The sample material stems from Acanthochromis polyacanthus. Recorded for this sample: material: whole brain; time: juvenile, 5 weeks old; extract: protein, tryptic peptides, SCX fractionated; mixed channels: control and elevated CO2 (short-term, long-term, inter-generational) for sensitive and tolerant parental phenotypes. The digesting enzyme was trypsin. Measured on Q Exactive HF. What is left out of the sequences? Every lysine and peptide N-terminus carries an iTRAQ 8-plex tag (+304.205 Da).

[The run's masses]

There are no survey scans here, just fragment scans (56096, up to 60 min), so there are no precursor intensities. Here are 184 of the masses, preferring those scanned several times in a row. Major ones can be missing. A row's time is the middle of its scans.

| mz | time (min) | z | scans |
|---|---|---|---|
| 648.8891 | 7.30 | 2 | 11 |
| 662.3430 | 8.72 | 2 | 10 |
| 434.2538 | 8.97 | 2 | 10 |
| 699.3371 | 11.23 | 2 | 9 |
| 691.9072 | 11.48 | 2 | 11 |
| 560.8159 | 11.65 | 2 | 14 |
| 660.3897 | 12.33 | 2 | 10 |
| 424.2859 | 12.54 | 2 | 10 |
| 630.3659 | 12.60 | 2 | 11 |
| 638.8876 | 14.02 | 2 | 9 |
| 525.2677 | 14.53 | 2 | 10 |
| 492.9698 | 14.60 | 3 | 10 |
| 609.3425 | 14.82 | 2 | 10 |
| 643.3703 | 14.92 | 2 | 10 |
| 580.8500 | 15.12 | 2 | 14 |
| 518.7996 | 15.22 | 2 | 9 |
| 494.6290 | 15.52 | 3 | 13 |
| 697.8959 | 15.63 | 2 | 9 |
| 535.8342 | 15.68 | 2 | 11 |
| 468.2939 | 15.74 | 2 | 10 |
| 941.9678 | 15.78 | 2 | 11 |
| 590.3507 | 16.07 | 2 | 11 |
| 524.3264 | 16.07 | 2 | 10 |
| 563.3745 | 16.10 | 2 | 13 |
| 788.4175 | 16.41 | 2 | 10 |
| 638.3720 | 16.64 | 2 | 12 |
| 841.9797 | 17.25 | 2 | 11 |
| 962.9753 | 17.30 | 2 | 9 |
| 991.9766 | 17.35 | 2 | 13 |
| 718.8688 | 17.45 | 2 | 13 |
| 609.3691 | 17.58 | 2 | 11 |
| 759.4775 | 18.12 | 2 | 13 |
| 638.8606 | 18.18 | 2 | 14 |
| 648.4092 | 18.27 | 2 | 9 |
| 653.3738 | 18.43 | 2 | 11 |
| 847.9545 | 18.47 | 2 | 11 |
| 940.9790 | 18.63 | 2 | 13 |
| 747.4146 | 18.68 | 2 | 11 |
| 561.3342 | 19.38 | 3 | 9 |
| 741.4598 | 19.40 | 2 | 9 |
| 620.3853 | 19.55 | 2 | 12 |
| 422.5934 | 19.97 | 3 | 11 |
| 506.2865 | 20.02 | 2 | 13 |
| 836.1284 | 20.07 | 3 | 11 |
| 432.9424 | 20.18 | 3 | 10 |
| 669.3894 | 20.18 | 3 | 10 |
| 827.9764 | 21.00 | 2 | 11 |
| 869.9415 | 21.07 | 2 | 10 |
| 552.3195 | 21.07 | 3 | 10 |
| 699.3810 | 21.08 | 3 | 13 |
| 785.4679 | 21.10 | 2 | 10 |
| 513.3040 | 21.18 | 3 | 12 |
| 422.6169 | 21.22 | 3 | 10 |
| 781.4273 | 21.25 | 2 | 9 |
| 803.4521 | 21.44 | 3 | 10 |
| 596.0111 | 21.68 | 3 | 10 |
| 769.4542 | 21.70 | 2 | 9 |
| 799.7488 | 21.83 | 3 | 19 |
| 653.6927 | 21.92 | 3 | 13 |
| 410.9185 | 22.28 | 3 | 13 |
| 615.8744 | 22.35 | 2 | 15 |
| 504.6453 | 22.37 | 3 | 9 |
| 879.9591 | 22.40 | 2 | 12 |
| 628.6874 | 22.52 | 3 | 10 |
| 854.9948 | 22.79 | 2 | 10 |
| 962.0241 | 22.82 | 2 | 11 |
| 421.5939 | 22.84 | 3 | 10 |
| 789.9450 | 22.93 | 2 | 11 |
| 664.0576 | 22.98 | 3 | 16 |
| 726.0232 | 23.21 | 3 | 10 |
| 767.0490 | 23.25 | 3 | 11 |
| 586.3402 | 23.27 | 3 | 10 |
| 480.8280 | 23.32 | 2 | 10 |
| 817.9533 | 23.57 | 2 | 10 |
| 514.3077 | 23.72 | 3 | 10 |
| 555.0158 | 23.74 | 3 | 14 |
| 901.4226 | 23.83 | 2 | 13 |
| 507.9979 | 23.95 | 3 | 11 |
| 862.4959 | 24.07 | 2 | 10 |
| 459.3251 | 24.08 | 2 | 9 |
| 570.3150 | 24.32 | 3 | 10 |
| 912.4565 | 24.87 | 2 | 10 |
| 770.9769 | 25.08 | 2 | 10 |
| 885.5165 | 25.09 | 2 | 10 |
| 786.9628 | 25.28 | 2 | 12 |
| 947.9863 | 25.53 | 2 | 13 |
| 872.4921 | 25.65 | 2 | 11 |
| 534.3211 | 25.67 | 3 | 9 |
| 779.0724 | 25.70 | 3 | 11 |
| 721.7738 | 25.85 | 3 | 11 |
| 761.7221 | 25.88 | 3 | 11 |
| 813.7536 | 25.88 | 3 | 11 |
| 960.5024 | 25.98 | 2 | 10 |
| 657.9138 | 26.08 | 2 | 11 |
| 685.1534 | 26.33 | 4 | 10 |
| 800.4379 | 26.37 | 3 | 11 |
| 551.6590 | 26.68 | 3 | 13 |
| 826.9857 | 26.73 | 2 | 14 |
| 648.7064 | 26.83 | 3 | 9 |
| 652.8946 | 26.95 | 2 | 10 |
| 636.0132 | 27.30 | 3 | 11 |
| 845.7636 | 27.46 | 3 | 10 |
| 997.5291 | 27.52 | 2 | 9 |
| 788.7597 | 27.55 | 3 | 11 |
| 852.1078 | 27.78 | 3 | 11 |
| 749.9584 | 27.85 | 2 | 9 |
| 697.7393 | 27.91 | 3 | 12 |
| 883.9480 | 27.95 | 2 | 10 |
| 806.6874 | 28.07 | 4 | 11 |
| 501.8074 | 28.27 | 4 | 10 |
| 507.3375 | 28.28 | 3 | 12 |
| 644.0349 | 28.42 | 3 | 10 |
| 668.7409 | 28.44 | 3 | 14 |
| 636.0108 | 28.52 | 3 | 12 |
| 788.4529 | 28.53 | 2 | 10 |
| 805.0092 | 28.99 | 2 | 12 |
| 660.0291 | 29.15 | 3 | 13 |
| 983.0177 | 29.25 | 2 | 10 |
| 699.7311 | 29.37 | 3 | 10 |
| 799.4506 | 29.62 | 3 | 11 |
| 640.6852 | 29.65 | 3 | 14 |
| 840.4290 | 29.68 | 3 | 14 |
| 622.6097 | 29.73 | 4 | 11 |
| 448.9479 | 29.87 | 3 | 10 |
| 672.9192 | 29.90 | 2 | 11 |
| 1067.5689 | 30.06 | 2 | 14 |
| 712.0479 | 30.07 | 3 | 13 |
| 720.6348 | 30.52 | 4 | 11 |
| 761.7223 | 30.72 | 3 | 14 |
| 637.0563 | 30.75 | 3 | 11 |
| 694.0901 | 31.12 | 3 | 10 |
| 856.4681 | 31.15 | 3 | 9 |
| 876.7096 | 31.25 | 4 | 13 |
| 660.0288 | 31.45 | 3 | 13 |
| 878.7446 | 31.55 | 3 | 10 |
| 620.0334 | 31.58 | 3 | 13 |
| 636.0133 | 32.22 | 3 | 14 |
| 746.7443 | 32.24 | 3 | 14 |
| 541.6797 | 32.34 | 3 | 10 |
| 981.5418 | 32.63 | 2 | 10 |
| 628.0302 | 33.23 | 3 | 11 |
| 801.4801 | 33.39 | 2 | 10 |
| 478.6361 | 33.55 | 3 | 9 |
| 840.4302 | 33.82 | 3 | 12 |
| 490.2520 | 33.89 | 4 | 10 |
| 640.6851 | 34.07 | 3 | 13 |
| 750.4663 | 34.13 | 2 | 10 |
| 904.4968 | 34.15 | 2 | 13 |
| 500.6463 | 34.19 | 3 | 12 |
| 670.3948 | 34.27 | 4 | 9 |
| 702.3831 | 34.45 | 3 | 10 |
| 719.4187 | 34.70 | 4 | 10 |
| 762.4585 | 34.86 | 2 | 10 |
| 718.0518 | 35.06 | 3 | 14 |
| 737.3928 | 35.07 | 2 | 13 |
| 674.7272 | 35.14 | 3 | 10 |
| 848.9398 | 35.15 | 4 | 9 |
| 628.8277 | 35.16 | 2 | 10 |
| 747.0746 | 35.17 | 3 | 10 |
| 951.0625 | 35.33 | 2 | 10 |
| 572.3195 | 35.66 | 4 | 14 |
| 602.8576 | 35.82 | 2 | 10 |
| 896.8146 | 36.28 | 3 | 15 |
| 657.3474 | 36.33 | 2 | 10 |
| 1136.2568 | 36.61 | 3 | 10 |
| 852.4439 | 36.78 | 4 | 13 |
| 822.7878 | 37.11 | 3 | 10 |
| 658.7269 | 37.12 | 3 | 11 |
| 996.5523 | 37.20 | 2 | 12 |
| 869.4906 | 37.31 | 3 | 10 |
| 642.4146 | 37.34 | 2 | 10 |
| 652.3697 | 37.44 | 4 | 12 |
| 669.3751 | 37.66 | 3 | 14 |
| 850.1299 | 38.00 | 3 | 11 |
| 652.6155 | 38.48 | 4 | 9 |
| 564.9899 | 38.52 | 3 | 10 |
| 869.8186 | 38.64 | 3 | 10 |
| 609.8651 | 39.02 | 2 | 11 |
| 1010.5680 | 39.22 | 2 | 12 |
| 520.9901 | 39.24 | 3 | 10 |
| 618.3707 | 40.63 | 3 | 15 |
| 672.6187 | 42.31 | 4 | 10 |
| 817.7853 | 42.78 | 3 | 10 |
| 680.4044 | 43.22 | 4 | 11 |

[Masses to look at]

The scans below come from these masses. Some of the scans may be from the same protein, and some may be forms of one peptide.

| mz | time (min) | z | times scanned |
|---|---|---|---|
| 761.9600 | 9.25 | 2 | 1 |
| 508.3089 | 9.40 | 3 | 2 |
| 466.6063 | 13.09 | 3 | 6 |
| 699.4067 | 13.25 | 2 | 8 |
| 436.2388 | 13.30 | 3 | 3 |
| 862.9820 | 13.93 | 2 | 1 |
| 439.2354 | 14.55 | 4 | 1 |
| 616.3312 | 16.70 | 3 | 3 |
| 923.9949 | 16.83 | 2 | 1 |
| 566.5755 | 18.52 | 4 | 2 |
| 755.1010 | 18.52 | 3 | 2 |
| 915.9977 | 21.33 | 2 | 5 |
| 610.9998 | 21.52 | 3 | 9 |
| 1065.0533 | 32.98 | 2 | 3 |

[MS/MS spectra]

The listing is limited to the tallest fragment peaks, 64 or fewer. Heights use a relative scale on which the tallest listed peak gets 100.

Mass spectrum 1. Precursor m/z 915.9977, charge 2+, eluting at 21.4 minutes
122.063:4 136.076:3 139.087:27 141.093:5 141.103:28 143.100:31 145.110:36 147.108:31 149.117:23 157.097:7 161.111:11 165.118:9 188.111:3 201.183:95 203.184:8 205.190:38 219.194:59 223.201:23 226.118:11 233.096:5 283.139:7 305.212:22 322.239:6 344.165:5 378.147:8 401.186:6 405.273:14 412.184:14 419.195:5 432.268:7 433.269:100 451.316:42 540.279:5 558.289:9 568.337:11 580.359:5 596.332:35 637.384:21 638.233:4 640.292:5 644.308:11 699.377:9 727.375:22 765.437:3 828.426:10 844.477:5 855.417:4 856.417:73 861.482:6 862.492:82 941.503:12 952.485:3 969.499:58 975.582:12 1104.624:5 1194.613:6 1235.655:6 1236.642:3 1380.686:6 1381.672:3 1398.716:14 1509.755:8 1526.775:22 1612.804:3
Fragment annotation: 136.076 -> imm(Y) | 226.118 -> int PQ | 283.139 -> int PQG | 305.212 -> intact tag | 405.273 -> a1 | 412.184 -> int PQGE | 433.269 -> b1 | 451.316 -> y1 | 568.337 -> a2 | 580.359 -> y2 | 596.332 -> b2 | 637.384 -> y3 | 699.377 -> a3 | 727.375 -> b3 | 765.437 -> y4 | 828.426 -> a4 | 844.477 -> y5-H2O | 856.417 -> b4 | 862.492 -> y5 | 941.503 -> a5 | 952.485 -> b5-NH3 | 969.499 -> b5 | 975.582 -> y6 | 1104.624 -> y7 | 1194.613 -> b7 | 1235.655 -> y8 | 1380.686 -> b9 | 1381.672 -> y9-NH3 | 1398.716 -> y9
Possible peptides: {"QYMELPQGEK": "99%"}
Protein: Glutamine synthetase (A0A3Q1FN34)

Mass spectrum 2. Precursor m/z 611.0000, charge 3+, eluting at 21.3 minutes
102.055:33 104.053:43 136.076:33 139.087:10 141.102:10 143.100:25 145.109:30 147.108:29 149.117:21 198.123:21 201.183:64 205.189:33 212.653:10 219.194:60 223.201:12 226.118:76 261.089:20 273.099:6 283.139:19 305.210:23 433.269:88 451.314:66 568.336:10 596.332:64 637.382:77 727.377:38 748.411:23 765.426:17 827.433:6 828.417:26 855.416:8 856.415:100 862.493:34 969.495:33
The same neutral mass as scan 1, at another charge and at about the same time. Shared peaks include scan 1's b2, b3, b4, b5, y1, y3, y4 and y5.
Fragment annotation: 102.055 -> imm(E) | 104.053 -> imm(M) | 136.076 -> imm(Y) | 198.123 -> int PQ-CO | 226.118 -> int PQ | 261.089 -> int ME | 283.139 -> int PQG | 305.210 -> intact tag | 433.269 -> b1 | 451.314 -> y1 | 568.336 -> a2 | 596.332 -> b2 | 637.382 -> y3 | 727.377 -> b3 | 748.411 -> y4-NH3 | 765.426 -> y4 | 828.417 -> a4 | 856.415 -> b4 | 862.493 -> y5 | 969.495 -> b5
Possible peptides: {"QYMELPQGEK": "99%"}
Protein: Glutamine synthetase (A0A3Q1FN34)

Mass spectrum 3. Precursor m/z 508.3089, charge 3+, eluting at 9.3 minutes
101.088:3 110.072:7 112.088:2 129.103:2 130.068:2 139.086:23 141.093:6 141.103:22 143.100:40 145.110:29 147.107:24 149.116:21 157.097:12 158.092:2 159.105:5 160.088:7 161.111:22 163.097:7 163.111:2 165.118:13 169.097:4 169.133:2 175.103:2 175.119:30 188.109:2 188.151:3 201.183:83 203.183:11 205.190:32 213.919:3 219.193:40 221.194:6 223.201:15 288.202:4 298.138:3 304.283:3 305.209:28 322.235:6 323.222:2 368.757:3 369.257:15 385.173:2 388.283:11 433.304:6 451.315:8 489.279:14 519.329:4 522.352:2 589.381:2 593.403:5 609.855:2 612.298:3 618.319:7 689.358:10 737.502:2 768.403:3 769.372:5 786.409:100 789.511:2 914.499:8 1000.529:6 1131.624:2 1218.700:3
Fragment annotation: 112.088 -> imm(R-NH3) | 158.092 -> y1-NH3 | 175.119 -> y1 | 288.202 -> y2 | 298.138 -> int PAE | 305.209 -> intact tag | 369.257 -> b1^2+ | 385.173 -> int PAES | 489.279 -> y4 | 609.855 -> b6-NH3^2+ | 612.298 -> int PAESNL | 618.319 -> y5 | 689.358 -> y6 | 768.403 -> y7-H2O | 786.409 -> y7 | 1218.700 -> b6-NH3
Possible peptides: {"KPAESNLR": "99%"}
Protein: Glutamine synthetase (A0A3Q1FN34)

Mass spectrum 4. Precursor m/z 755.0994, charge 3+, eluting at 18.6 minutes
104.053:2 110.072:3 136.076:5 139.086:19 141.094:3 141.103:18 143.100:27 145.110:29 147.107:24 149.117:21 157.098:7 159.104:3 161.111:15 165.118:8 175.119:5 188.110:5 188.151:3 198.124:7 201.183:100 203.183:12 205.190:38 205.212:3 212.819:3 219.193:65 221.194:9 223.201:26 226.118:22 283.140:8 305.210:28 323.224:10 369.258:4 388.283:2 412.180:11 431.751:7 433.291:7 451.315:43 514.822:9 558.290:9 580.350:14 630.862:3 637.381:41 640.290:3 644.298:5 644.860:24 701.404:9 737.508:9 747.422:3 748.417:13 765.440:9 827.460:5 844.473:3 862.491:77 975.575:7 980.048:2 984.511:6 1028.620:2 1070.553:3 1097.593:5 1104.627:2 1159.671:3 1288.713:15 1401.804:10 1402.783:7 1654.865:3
Against scan 1, the neutral mass is about 432.30 Da heavier. The peaks in common include scan 1's y1, y2, y3, y4, y5, y6 and y7. Shifted by that mass: that scan's b2 to 1028.620 (b3 here), b3 to 1159.671 (b4 here), b4 to 1288.713 (b5 here), b5 to 1401.804 (b6 here).
Fragment annotation: 104.053 -> imm(M) | 136.076 -> imm(Y) | 283.140 -> int PQG | 305.210 -> intact tag | 369.258 -> b1^2+ | 412.180 -> int PQGE | 431.751 -> y5^2+ | 433.291 -> b2^2+ | 451.315 -> y1 | 514.822 -> b3^2+ | 580.350 -> y2 | 637.381 -> y3 | 644.860 -> b5^2+ | 701.404 -> b6^2+ | 737.508 -> b1 | 747.422 -> y4-H2O | 748.417 -> y4-NH3 | 765.440 -> y4 | 844.473 -> y5-H2O | 862.491 -> y5 | 975.575 -> y6 | 1028.620 -> b3 | 1104.627 -> y7 | 1159.671 -> b4 | 1288.713 -> b5 | 1401.804 -> b6
Possible peptides: {"KQYMELPQGEK": "99%"}
Protein: Glutamine synthetase (A0A3Q1FN34)

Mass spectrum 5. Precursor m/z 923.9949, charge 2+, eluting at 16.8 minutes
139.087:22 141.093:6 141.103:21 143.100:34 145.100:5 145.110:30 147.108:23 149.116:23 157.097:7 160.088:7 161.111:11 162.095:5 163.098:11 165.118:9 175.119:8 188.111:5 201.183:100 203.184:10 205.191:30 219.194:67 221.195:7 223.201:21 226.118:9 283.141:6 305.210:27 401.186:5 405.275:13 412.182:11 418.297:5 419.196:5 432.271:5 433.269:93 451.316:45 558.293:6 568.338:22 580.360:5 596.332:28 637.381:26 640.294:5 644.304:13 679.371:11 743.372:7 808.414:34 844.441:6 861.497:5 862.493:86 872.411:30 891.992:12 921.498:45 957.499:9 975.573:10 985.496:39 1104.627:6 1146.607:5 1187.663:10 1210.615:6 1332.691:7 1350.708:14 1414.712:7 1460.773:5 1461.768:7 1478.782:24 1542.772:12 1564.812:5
Against scan 1, the neutral mass is about 15.99 Da heavier. Shared peaks include scan 1's b1, b2, y1, y2, y3, y5, y6 and y7. Moved by the same mass: scan 1's b3 to 743.372, b4 to 872.411, b5 to 985.496, b7 to 1210.615, y9 to 1414.712.
Fragment annotation: 283.141 -> int PQG | 305.210 -> intact tag | 405.275 -> a1 | 412.182 -> int PQGE | 433.269 -> b1 | 451.316 -> y1 | 568.338 -> a2 | 580.360 -> y2 | 596.332 -> b2 | 637.381 -> y3 | 679.371 -> b3-CH4SO | 743.372 -> b3 | 808.414 -> b4-CH4SO | 862.493 -> y5 | 872.411 -> b4 | 891.992 -> precursor-CH4SO^2+ | 921.498 -> b5-CH4SO | 957.499 -> a5 | 975.573 -> y6 | 985.496 -> b5 | 1104.627 -> y7 | 1146.607 -> b7-CH4SO | 1187.663 -> y8-CH4SO | 1210.615 -> b7 | 1414.712 -> y9
Possible peptides: {"QYM(ox)ELPQGEK": "99%"}
Protein: Glutamine synthetase (A0A3Q1FN34)

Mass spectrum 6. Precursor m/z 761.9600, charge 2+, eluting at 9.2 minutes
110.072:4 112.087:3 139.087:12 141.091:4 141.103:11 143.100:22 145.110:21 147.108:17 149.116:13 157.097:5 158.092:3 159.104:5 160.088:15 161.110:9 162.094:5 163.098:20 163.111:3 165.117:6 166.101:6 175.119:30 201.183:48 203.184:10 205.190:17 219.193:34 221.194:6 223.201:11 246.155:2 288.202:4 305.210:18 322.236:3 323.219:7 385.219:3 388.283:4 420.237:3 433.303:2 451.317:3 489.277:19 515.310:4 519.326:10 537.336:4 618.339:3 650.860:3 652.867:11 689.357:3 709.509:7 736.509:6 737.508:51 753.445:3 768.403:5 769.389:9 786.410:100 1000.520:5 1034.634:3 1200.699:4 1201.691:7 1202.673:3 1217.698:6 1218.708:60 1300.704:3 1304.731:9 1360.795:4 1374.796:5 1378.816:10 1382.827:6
The same neutral mass as scan 3, in a different charge state and at about the same time. Shared peaks include scan 3's y1, y2, y4, y6 and y7.
Fragment annotation: 112.087 -> imm(R-NH3) | 158.092 -> y1-NH3 | 175.119 -> y1 | 288.202 -> y2 | 305.210 -> intact tag | 385.219 -> y3-NH3 | 489.277 -> y4 | 689.357 -> y6 | 709.509 -> a1 | 737.508 -> b1 | 753.445 -> precursor-NH3^2+ | 768.403 -> y7-H2O | 769.389 -> y7-NH3 | 786.410 -> y7 | 1034.634 -> b4 | 1217.698 -> b6-H2O
Possible peptides: {"KPAESNLR": "99%"}
Protein: Glutamine synthetase (A0A3Q1FN34)

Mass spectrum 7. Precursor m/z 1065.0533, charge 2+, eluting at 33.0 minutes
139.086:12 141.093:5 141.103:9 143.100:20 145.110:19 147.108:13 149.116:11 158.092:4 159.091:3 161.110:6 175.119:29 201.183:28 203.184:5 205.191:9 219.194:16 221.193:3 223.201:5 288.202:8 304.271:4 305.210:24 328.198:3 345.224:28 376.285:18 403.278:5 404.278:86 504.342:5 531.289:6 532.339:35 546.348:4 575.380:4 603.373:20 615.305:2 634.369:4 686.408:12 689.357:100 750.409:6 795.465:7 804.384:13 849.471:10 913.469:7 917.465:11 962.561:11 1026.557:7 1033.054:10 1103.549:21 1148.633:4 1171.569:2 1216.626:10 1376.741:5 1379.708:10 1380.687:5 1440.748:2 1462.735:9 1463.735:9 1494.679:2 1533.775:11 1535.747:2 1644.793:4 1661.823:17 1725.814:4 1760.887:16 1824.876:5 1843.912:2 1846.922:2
Fragment annotation: 158.092 -> y1-NH3 | 159.091 -> imm(W) | 175.119 -> y1 | 288.202 -> y2 | 305.210 -> intact tag | 328.198 -> y3-NH3 | 345.224 -> y3 | 376.285 -> a1 | 404.278 -> b1 | 504.342 -> a2 | 531.289 -> y5 | 532.339 -> b2 | 575.380 -> a3 | 603.373 -> b3 | 615.305 -> y6-NH3 | 686.408 -> b4-CH4SO | 689.357 -> y7 | 750.409 -> b4 | 804.384 -> y8 | 849.471 -> b5-CH4SO | 913.469 -> b5 | 917.465 -> y9 | 962.561 -> b6-CH4SO | 1026.557 -> b6 | 1033.054 -> precursor-CH4SO^2+ | 1103.549 -> y10 | 1148.633 -> b7-CH4SO | 1216.626 -> y11 | 1376.741 -> b9-CH4SO | 1379.708 -> y12 | 1440.748 -> b9 | 1462.735 -> y13-CH4SO | 1463.735 -> y13-CH4SO iso1 | 1533.775 -> y14-CH4SO | 1661.823 -> y15-CH4SO | 1725.814 -> y15 | 1824.876 -> b14-NH3
Possible peptides: {"VQAM(ox)YIWIDGTGEGLR": "80%", "VQAM(ox)YIWIDGTGEGIR": "15%"}
Mass alone cannot separate the I and L versions.
Protein: Glutamine synthetase (A0A3Q1FN34)

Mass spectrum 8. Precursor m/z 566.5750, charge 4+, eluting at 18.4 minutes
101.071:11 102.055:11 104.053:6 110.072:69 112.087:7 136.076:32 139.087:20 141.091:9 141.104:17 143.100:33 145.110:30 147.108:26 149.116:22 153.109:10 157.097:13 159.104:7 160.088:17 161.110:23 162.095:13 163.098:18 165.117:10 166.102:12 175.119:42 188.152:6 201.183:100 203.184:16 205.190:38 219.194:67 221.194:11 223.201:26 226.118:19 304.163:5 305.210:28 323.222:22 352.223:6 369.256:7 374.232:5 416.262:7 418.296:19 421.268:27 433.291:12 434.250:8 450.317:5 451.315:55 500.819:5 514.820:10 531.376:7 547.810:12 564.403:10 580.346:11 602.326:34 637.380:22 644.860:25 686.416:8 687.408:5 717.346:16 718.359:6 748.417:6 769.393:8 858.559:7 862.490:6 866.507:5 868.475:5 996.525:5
Same neutral mass as scan 4, at another charge and at about the same time. The peaks in common include scan 4's b1^2+, b2^2+, b3^2+, b5^2+, y1, y3 and y5.
Fragment annotation: 101.071 -> imm(Q) | 102.055 -> imm(E) | 104.053 -> imm(M) | 136.076 -> imm(Y) | 305.210 -> intact tag | 369.256 -> b1^2+ | 433.291 -> b2^2+ | 451.315 -> y1 | 514.820 -> b3^2+ | 580.346 -> b4^2+ | 637.380 -> y3 | 644.860 -> b5^2+ | 748.417 -> y4-NH3 | 862.490 -> y5
Possible peptides: {"KQYMELPQGEK": "99%"}
Protein: Glutamine synthetase (A0A3Q1FN34)

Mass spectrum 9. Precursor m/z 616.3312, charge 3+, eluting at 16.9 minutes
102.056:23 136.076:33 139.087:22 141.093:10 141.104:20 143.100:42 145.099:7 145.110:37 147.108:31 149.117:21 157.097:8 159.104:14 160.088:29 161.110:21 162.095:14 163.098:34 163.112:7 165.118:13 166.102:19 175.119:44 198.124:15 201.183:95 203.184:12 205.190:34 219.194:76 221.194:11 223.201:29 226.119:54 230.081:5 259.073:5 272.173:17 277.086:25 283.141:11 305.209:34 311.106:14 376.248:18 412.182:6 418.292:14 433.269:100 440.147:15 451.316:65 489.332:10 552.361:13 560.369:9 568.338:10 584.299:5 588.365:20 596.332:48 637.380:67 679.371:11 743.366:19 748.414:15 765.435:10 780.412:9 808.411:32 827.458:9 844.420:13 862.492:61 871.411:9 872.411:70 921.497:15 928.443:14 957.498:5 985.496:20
Same neutral mass as scan 5, at another charge and at about the same time. Recurring here: scan 5's b1, b2, b3, b4, b5, y1, y3 and y5.
Fragment annotation: 102.056 -> imm(E) | 136.076 -> imm(Y) | 283.141 -> int PQG | 305.209 -> intact tag | 412.182 -> int PQGE | 433.269 -> b1 | 440.147 -> int YM(ox)E | 451.316 -> y1 | 568.338 -> a2 | 596.332 -> b2 | 637.380 -> y3 | 679.371 -> b3-CH4SO | 743.366 -> b3 | 748.414 -> y4-NH3 | 765.435 -> y4 | 808.411 -> b4-CH4SO | 844.420 -> a4 | 862.492 -> y5 | 872.411 -> b4 | 921.497 -> b5-CH4SO | 957.498 -> a5 | 985.496 -> b5
Possible peptides: {"QYM(ox)ELPQGEK": "99%"}
Protein: Glutamine synthetase (A0A3Q1FN34)

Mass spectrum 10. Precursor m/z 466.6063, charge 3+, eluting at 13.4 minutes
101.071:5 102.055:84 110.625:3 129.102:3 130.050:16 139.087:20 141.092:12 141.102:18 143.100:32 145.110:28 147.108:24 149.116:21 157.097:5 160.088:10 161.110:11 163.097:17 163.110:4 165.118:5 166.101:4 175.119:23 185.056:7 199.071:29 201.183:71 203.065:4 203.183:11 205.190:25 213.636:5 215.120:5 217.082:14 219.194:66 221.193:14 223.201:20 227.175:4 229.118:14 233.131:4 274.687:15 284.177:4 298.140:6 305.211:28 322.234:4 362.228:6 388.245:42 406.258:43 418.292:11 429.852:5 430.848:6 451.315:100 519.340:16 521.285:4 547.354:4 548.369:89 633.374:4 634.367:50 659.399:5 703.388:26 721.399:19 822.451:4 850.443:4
Fragment annotation: 102.055 -> imm(E) | 274.687 -> y2^2+ | 305.211 -> intact tag | 406.258 -> b1 | 451.315 -> y1 | 519.340 -> b2 | 548.369 -> y2 | 634.367 -> b3 | 659.399 -> y3-H2O | 703.388 -> b4-H2O | 721.399 -> b4 | 822.451 -> a5 | 850.443 -> b5
Possible peptides: {"TLDSEPK": "99%"}
Protein: Glutamine synthetase (A0A3Q1FN34)

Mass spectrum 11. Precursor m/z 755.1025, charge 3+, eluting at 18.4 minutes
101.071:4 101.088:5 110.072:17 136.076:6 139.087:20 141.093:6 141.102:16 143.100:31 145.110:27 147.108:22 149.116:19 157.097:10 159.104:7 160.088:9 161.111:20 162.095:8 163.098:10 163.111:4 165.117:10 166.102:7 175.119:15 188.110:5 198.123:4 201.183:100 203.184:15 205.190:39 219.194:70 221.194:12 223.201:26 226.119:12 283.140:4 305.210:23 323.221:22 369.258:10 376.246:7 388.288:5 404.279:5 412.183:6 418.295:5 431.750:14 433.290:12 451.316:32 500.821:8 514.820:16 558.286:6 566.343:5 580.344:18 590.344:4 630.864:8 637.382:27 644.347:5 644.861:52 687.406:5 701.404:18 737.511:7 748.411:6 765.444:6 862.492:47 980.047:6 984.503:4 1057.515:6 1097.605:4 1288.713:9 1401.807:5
Same precursor as scan 4 and at about the same time. The peaks in common include that scan's b5^2+, b6, b6^2+, y1, y3, y4, y5 and y5^2+.
Fragment annotation: 101.071 -> imm(Q) | 136.076 -> imm(Y) | 283.140 -> int PQG | 305.210 -> intact tag | 369.258 -> b1^2+ | 412.183 -> int PQGE | 431.750 -> y5^2+ | 433.290 -> b2^2+ | 451.316 -> y1 | 514.820 -> b3^2+ | 580.344 -> b4^2+ | 637.382 -> y3 | 644.861 -> b5^2+ | 701.404 -> b6^2+ | 737.511 -> b1 | 748.411 -> y4-NH3 | 765.444 -> y4 | 862.492 -> y5 | 1288.713 -> b5 | 1401.807 -> b6
Possible peptides: {"KQYMELPQGEK": "99%"}
Protein: Glutamine synthetase (A0A3Q1FN34)

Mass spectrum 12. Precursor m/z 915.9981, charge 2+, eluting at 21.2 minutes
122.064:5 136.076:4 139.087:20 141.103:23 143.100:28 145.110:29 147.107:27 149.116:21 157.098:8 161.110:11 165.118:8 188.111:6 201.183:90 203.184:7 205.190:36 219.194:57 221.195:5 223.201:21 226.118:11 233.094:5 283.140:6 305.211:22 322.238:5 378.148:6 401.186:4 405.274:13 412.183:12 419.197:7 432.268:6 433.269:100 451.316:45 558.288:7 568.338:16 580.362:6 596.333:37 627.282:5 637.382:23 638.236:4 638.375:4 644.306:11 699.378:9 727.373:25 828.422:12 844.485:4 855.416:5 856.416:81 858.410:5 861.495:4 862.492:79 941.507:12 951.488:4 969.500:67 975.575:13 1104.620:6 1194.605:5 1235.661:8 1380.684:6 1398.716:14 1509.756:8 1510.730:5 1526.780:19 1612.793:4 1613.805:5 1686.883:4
Same precursor as scan 1 and at about the same time. Recurring here: scan 1's y1, y2, y3, y5, y6, y7, y8 and y9.
Fragment annotation: 136.076 -> imm(Y) | 226.118 -> int PQ | 283.140 -> int PQG | 305.211 -> intact tag | 405.274 -> a1 | 412.183 -> int PQGE | 433.269 -> b1 | 451.316 -> y1 | 568.338 -> a2 | 580.362 -> y2 | 596.333 -> b2 | 637.382 -> y3 | 699.378 -> a3 | 727.373 -> b3 | 828.422 -> a4 | 844.485 -> y5-H2O | 856.416 -> b4 | 862.492 -> y5 | 941.507 -> a5 | 951.488 -> b5-H2O | 969.500 -> b5 | 975.575 -> y6 | 1104.620 -> y7 | 1194.605 -> b7 | 1235.661 -> y8 | 1380.684 -> b9 | 1398.716 -> y9
Possible peptides: {"QYMELPQGEK": "99%"}
Protein: Glutamine synthetase (A0A3Q1FN34)

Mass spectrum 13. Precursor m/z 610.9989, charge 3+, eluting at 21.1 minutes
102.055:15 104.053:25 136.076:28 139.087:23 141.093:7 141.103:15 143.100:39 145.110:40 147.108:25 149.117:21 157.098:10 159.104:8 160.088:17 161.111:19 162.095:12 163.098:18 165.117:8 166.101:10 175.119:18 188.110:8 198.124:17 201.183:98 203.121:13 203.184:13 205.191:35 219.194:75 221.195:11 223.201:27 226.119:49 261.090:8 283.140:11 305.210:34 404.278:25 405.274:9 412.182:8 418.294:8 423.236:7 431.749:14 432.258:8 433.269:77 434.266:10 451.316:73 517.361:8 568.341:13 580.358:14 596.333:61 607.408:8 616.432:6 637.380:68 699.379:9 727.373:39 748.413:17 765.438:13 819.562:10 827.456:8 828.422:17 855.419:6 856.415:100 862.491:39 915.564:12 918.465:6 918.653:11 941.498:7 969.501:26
The same precursor as scan 2 and at about the same time. Shared peaks include scan 2's b2, b3, b4, b5, y1, y3, y4 and y5.
Fragment annotation: 102.055 -> imm(E) | 104.053 -> imm(M) | 136.076 -> imm(Y) | 198.124 -> int PQ-CO | 226.119 -> int PQ | 261.090 -> int ME | 283.140 -> int PQG | 305.210 -> intact tag | 405.274 -> a1 | 412.182 -> int PQGE | 423.236 -> y5-NH3^2+ | 431.749 -> y5^2+ | 433.269 -> b1 | 451.316 -> y1 | 568.341 -> a2 | 580.358 -> y2 | 596.333 -> b2 | 637.380 -> y3 | 699.379 -> a3 | 727.373 -> b3 | 748.413 -> y4-NH3 | 765.438 -> y4 | 828.422 -> a4 | 856.415 -> b4 | 862.491 -> y5 | 941.498 -> a5 | 969.501 -> b5
Possible peptides: {"QYMELPQGEK": "99%"}
Protein: Glutamine synthetase (A0A3Q1FN34)

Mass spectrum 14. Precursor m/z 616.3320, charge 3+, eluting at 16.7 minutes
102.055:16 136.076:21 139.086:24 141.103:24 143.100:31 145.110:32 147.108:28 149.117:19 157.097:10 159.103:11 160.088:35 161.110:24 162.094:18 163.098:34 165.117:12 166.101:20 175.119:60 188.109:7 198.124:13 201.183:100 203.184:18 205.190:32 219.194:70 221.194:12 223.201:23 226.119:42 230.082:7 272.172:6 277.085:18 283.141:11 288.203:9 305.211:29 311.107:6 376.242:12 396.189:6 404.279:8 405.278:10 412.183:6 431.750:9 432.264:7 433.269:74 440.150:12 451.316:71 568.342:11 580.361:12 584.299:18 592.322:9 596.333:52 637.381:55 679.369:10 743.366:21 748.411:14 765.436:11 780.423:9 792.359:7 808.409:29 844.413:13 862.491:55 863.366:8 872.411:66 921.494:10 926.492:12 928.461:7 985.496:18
Same neutral mass as scan 5, in a different charge state and at about the same time. The peaks in common include scan 5's b2, b3, b4, b5, y1, y2, y3 and y5.
Fragment annotation: 102.055 -> imm(E) | 136.076 -> imm(Y) | 283.141 -> int PQG | 305.211 -> intact tag | 405.278 -> a1 | 412.183 -> int PQGE | 431.750 -> y5^2+ | 433.269 -> b1 | 440.150 -> int YM(ox)E | 451.316 -> y1 | 568.342 -> a2 | 580.361 -> y2 | 596.333 -> b2 | 637.381 -> y3 | 679.369 -> b3-CH4SO | 743.366 -> b3 | 748.411 -> y4-NH3 | 765.436 -> y4 | 808.409 -> b4-CH4SO | 844.413 -> a4 | 862.491 -> y5 | 872.411 -> b4 | 921.494 -> b5-CH4SO | 985.496 -> b5
Possible peptides: {"QYM(ox)ELPQGEK": "99%"}
Protein: Glutamine synthetase (A0A3Q1FN34)

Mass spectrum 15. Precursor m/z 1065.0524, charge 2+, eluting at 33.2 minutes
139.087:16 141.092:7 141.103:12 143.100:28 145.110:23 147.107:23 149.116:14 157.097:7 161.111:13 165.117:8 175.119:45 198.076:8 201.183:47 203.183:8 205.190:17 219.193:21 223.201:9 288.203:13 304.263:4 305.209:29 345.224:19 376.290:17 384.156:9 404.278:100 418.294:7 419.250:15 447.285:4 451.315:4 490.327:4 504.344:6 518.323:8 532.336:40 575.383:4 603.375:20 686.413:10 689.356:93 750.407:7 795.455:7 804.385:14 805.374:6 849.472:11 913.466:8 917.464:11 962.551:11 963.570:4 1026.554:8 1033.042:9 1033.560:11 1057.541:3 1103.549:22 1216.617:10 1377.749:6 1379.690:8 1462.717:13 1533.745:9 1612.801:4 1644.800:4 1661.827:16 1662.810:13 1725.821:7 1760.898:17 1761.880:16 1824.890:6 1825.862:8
Fragment annotation: 175.119 -> y1 | 288.203 -> y2 | 305.209 -> intact tag | 345.224 -> y3 | 376.290 -> a1 | 404.278 -> b1 | 504.344 -> a2 | 532.336 -> b2 | 575.383 -> a3 | 603.375 -> b3 | 686.413 -> b4-CH4SO | 689.356 -> y7 | 750.407 -> b4 | 804.385 -> y8 | 849.472 -> b5-CH4SO | 913.466 -> b5 | 917.464 -> y9 | 962.551 -> b6-CH4SO | 1026.554 -> b6 | 1103.549 -> y10 | 1216.617 -> y11 | 1379.690 -> y12 | 1661.827 -> y15-CH4SO | 1725.821 -> y15 | 1824.890 -> b14-NH3
Possible peptides: {"VQAM(ox)YIWIDGTGEGLR": "80%", "VQAM(ox)YIWIDGTGEGIR": "15%"}
Mass alone cannot separate the I and L versions.
Protein: Glutamine synthetase (A0A3Q1FN34)

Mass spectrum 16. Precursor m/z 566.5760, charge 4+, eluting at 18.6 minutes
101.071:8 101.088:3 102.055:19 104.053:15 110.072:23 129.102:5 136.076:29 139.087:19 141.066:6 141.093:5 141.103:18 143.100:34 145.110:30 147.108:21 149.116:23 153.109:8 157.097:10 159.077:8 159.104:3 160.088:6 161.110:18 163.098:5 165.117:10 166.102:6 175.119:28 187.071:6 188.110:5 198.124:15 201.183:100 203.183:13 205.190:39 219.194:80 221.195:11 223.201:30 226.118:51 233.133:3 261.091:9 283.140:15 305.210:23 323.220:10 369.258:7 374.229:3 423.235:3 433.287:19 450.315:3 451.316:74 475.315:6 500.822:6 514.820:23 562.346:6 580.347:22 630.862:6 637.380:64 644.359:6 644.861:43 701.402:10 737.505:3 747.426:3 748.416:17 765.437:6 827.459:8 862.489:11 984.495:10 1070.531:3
The same neutral mass as scan 4, in a different charge state and at about the same time. Shared peaks include that scan's b2^2+, b3^2+, b5^2+, b6^2+, y1, y3, y4 and y5.
Fragment annotation: 101.071 -> imm(Q) | 102.055 -> imm(E) | 104.053 -> imm(M) | 136.076 -> imm(Y) | 283.140 -> int PQG | 305.210 -> intact tag | 369.258 -> b1^2+ | 423.235 -> y5-NH3^2+ | 433.287 -> b2^2+ | 451.316 -> y1 | 514.820 -> b3^2+ | 562.346 -> y2-H2O | 637.380 -> y3 | 644.861 -> b5^2+ | 701.402 -> b6^2+ | 737.505 -> b1 | 747.426 -> y4-H2O | 748.416 -> y4-NH3 | 765.437 -> y4 | 862.489 -> y5
Possible peptides: {"KQYMELPQGEK": "99%"}
Protein: Glutamine synthetase (A0A3Q1FN34)

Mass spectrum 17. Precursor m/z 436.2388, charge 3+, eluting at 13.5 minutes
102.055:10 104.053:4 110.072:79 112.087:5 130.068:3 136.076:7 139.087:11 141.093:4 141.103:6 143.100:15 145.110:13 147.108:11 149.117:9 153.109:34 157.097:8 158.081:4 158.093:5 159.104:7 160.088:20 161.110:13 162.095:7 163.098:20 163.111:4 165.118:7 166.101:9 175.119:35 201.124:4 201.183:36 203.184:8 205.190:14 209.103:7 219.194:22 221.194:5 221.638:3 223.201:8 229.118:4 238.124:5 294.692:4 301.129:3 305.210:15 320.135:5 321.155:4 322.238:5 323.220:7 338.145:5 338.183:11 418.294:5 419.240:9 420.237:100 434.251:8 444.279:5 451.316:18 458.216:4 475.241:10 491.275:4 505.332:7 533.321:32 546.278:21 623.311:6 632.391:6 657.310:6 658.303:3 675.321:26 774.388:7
Fragment annotation: 102.055 -> imm(E) | 110.072 -> imm(H) | 112.087 -> imm(R-NH3) | 136.076 -> imm(Y) | 158.093 -> y1-NH3 | 175.119 -> y1 | 201.124 -> int VE-CO | 209.103 -> int AH | 229.118 -> int VE | 238.124 -> y3^2+ | 301.129 -> int HY | 320.135 -> int EAH-H2O | 321.155 -> y2-NH3 | 338.145 -> int EAH | 338.183 -> y2 | 420.237 -> b1 | 458.216 -> y3-NH3 | 475.241 -> y3 | 505.332 -> a2 | 533.321 -> b2 | 546.278 -> y4 | 632.391 -> b3 | 657.310 -> y5-H2O | 675.321 -> y5 | 774.388 -> y6
Possible peptides: {"DIVEAHYR": "99%"}
Protein: Glutamine synthetase (A0A3Q1FN34)

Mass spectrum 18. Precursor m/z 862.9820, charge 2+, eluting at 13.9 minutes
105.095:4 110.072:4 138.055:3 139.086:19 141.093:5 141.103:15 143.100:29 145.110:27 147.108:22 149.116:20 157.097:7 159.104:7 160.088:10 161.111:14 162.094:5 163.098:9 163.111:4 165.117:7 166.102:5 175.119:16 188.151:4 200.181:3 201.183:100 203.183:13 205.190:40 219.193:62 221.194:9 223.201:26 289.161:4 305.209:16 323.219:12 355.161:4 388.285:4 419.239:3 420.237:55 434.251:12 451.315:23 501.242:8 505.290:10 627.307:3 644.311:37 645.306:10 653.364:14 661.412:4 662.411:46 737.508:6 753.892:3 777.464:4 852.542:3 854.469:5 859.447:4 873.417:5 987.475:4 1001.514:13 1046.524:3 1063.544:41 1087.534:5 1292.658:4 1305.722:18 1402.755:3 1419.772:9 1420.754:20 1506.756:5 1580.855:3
Fragment annotation: no assignments
Possible peptides: no peptide assigned

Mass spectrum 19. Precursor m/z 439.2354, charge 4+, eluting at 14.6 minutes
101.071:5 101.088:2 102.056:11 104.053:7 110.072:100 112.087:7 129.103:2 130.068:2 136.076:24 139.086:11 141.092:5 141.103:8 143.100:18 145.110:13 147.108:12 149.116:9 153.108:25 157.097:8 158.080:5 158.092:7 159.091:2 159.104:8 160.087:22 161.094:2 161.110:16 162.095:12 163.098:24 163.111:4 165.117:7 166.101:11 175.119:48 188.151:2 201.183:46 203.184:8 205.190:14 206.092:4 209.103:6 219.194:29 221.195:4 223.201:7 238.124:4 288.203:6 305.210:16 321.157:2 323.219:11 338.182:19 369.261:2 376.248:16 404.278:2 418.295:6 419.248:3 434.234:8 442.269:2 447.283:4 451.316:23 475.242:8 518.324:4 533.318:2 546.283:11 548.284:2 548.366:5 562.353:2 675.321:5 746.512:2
Against scan 17, this peptide measures about 447.22 Da heavier. Recurring here: scan 17's y1, y2, y3, y3^2+, y4 and y5.
Fragment annotation: 102.056 -> imm(E) | 110.072 -> imm(H) | 112.087 -> imm(R-NH3) | 136.076 -> imm(Y) | 158.092 -> y1-NH3 | 175.119 -> y1 | 238.124 -> y3^2+ | 321.157 -> y2-NH3 | 338.182 -> y2 | 376.248 -> b1 | 434.234 -> b5^2+ | 475.242 -> y3 | 546.283 -> y4 | 675.321 -> y5
Possible peptides: {"AYGRDIVEAHYR": "99%"}
Protein: Glutamine synthetase (A0A3Q1FN34)

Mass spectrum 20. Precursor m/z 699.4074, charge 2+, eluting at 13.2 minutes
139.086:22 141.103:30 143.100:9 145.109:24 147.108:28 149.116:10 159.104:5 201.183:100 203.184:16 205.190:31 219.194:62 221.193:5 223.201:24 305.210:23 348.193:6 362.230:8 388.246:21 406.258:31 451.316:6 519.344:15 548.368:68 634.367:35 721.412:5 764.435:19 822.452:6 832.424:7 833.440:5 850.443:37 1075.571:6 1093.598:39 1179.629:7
Same neutral mass as scan 10, at another charge and at about the same time. Recurring here: that scan's b1, b2, b3, b5, y1 and y2.
Fragment annotation: 305.210 -> intact tag | 406.258 -> b1 | 451.316 -> y1 | 519.344 -> b2 | 548.368 -> y2 | 634.367 -> b3 | 764.435 -> y4 | 822.452 -> a5 | 832.424 -> b5-H2O | 850.443 -> b5
Possible peptides: {"TLDSEPK": "99%"}
Protein: Glutamine synthetase (A0A3Q1FN34)

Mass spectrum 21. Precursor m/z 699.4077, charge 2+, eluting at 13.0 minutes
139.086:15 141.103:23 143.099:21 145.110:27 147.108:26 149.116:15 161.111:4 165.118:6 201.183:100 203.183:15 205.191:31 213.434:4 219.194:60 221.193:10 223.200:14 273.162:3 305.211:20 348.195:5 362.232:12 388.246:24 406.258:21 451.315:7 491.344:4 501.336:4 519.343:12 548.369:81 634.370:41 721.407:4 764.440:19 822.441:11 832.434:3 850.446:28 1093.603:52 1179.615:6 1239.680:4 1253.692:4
Same precursor as scan 20 and at about the same time. Recurring here: scan 20's b1, b2, b3, b5, y1, y2 and y4.
Fragment annotation: 305.211 -> intact tag | 406.258 -> b1 | 451.315 -> y1 | 491.344 -> a2 | 501.336 -> b2-H2O | 519.343 -> b2 | 548.369 -> y2 | 634.370 -> b3 | 721.407 -> b4 | 764.440 -> y4 | 832.434 -> b5-H2O | 850.446 -> b5
Possible peptides: {"TLDSEPK": "99%"}
Protein: Glutamine synthetase (A0A3Q1FN34)

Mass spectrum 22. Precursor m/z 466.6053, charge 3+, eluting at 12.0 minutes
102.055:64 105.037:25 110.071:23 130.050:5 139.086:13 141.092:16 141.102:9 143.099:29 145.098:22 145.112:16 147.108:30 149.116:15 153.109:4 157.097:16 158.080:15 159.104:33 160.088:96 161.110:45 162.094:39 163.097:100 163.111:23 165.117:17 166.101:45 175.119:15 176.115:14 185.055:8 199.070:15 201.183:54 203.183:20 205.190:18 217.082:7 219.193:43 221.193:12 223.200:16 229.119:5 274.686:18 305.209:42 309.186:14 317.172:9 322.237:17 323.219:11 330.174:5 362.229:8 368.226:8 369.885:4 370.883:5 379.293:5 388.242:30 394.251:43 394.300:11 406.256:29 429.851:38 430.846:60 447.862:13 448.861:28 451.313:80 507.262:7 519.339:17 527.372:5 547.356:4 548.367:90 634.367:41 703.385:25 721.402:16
The same precursor as scan 10. Recurring here: scan 10's b1, b2, b3, b4, y1, y2 and y2^2+.
Fragment annotation: 102.055 -> imm(E) | 274.686 -> y2^2+ | 305.209 -> intact tag | 406.256 -> b1 | 451.313 -> y1 | 519.339 -> b2 | 548.367 -> y2 | 634.367 -> b3 | 703.385 -> b4-H2O | 721.402 -> b4
Possible peptides: {"TLDSEPK": "99%"}
Protein: Glutamine synthetase (A0A3Q1FN34)

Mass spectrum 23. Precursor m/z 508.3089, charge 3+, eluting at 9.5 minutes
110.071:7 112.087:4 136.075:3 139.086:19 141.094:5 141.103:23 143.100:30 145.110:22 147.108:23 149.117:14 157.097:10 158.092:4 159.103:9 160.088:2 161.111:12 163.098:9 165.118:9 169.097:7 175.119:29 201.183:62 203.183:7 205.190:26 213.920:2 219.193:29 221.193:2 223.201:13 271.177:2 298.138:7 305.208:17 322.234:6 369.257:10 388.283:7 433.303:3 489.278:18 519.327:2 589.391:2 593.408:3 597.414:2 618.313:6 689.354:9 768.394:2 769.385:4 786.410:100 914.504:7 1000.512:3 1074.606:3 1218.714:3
The same precursor as scan 3 and at about the same time. Shared peaks include that scan's b1^2+, y1, y4, y5, y6 and y7.
Fragment annotation: 112.087 -> imm(R-NH3) | 158.092 -> y1-NH3 | 175.119 -> y1 | 271.177 -> y2-NH3 | 298.138 -> int PAE | 369.257 -> b1^2+ | 489.278 -> y4 | 618.313 -> y5 | 689.354 -> y6 | 768.394 -> y7-H2O | 769.385 -> y7-NH3 | 786.410 -> y7
Possible peptides: {"KPAESNLR": "99%"}
Protein: Glutamine synthetase (A0A3Q1FN34)

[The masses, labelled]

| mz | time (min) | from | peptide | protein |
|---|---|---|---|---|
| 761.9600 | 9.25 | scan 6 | KPAESNLR | Glutamine synthetase (A0A3Q1FN34) |
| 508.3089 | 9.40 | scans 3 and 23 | KPAESNLR | Glutamine synthetase (A0A3Q1FN34) |
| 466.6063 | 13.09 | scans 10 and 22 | TLDSEPK | Glutamine synthetase (A0A3Q1FN34) |
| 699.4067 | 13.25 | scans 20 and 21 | TLDSEPK | Glutamine synthetase (A0A3Q1FN34) |
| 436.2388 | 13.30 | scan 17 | DIVEAHYR | Glutamine synthetase (A0A3Q1FN34) |
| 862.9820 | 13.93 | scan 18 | not assigned | - |
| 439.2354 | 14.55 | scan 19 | AYGRDIVEAHYR | Glutamine synthetase (A0A3Q1FN34) |
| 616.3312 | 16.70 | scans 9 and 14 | QYM(ox)ELPQGEK | Glutamine synthetase (A0A3Q1FN34) |
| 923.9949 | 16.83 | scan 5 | QYM(ox)ELPQGEK | Glutamine synthetase (A0A3Q1FN34) |
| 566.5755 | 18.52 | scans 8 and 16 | KQYMELPQGEK | Glutamine synthetase (A0A3Q1FN34) |
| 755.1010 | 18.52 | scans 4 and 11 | KQYMELPQGEK | Glutamine synthetase (A0A3Q1FN34) |
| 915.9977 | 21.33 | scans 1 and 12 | QYMELPQGEK | Glutamine synthetase (A0A3Q1FN34) |
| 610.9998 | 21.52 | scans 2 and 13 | QYMELPQGEK | Glutamine synthetase (A0A3Q1FN34) |
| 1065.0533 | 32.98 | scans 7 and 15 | VQAM(ox)YIWIDGTGEGLR (I or L uncertain) | Glutamine synthetase (A0A3Q1FN34) |

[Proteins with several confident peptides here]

- Scans 1, 2, 3, 4, 5, 6, 7, 8, 9, 10, 11, 12, 13, 14, 15, 16, 17, 19, 20, 21, 22 and 23: 7 peptides of Glutamine synthetase (A0A3Q1FN34). These scans cover residues 15-41, 46-52, 107-114 and 170-181 of its 371 residues.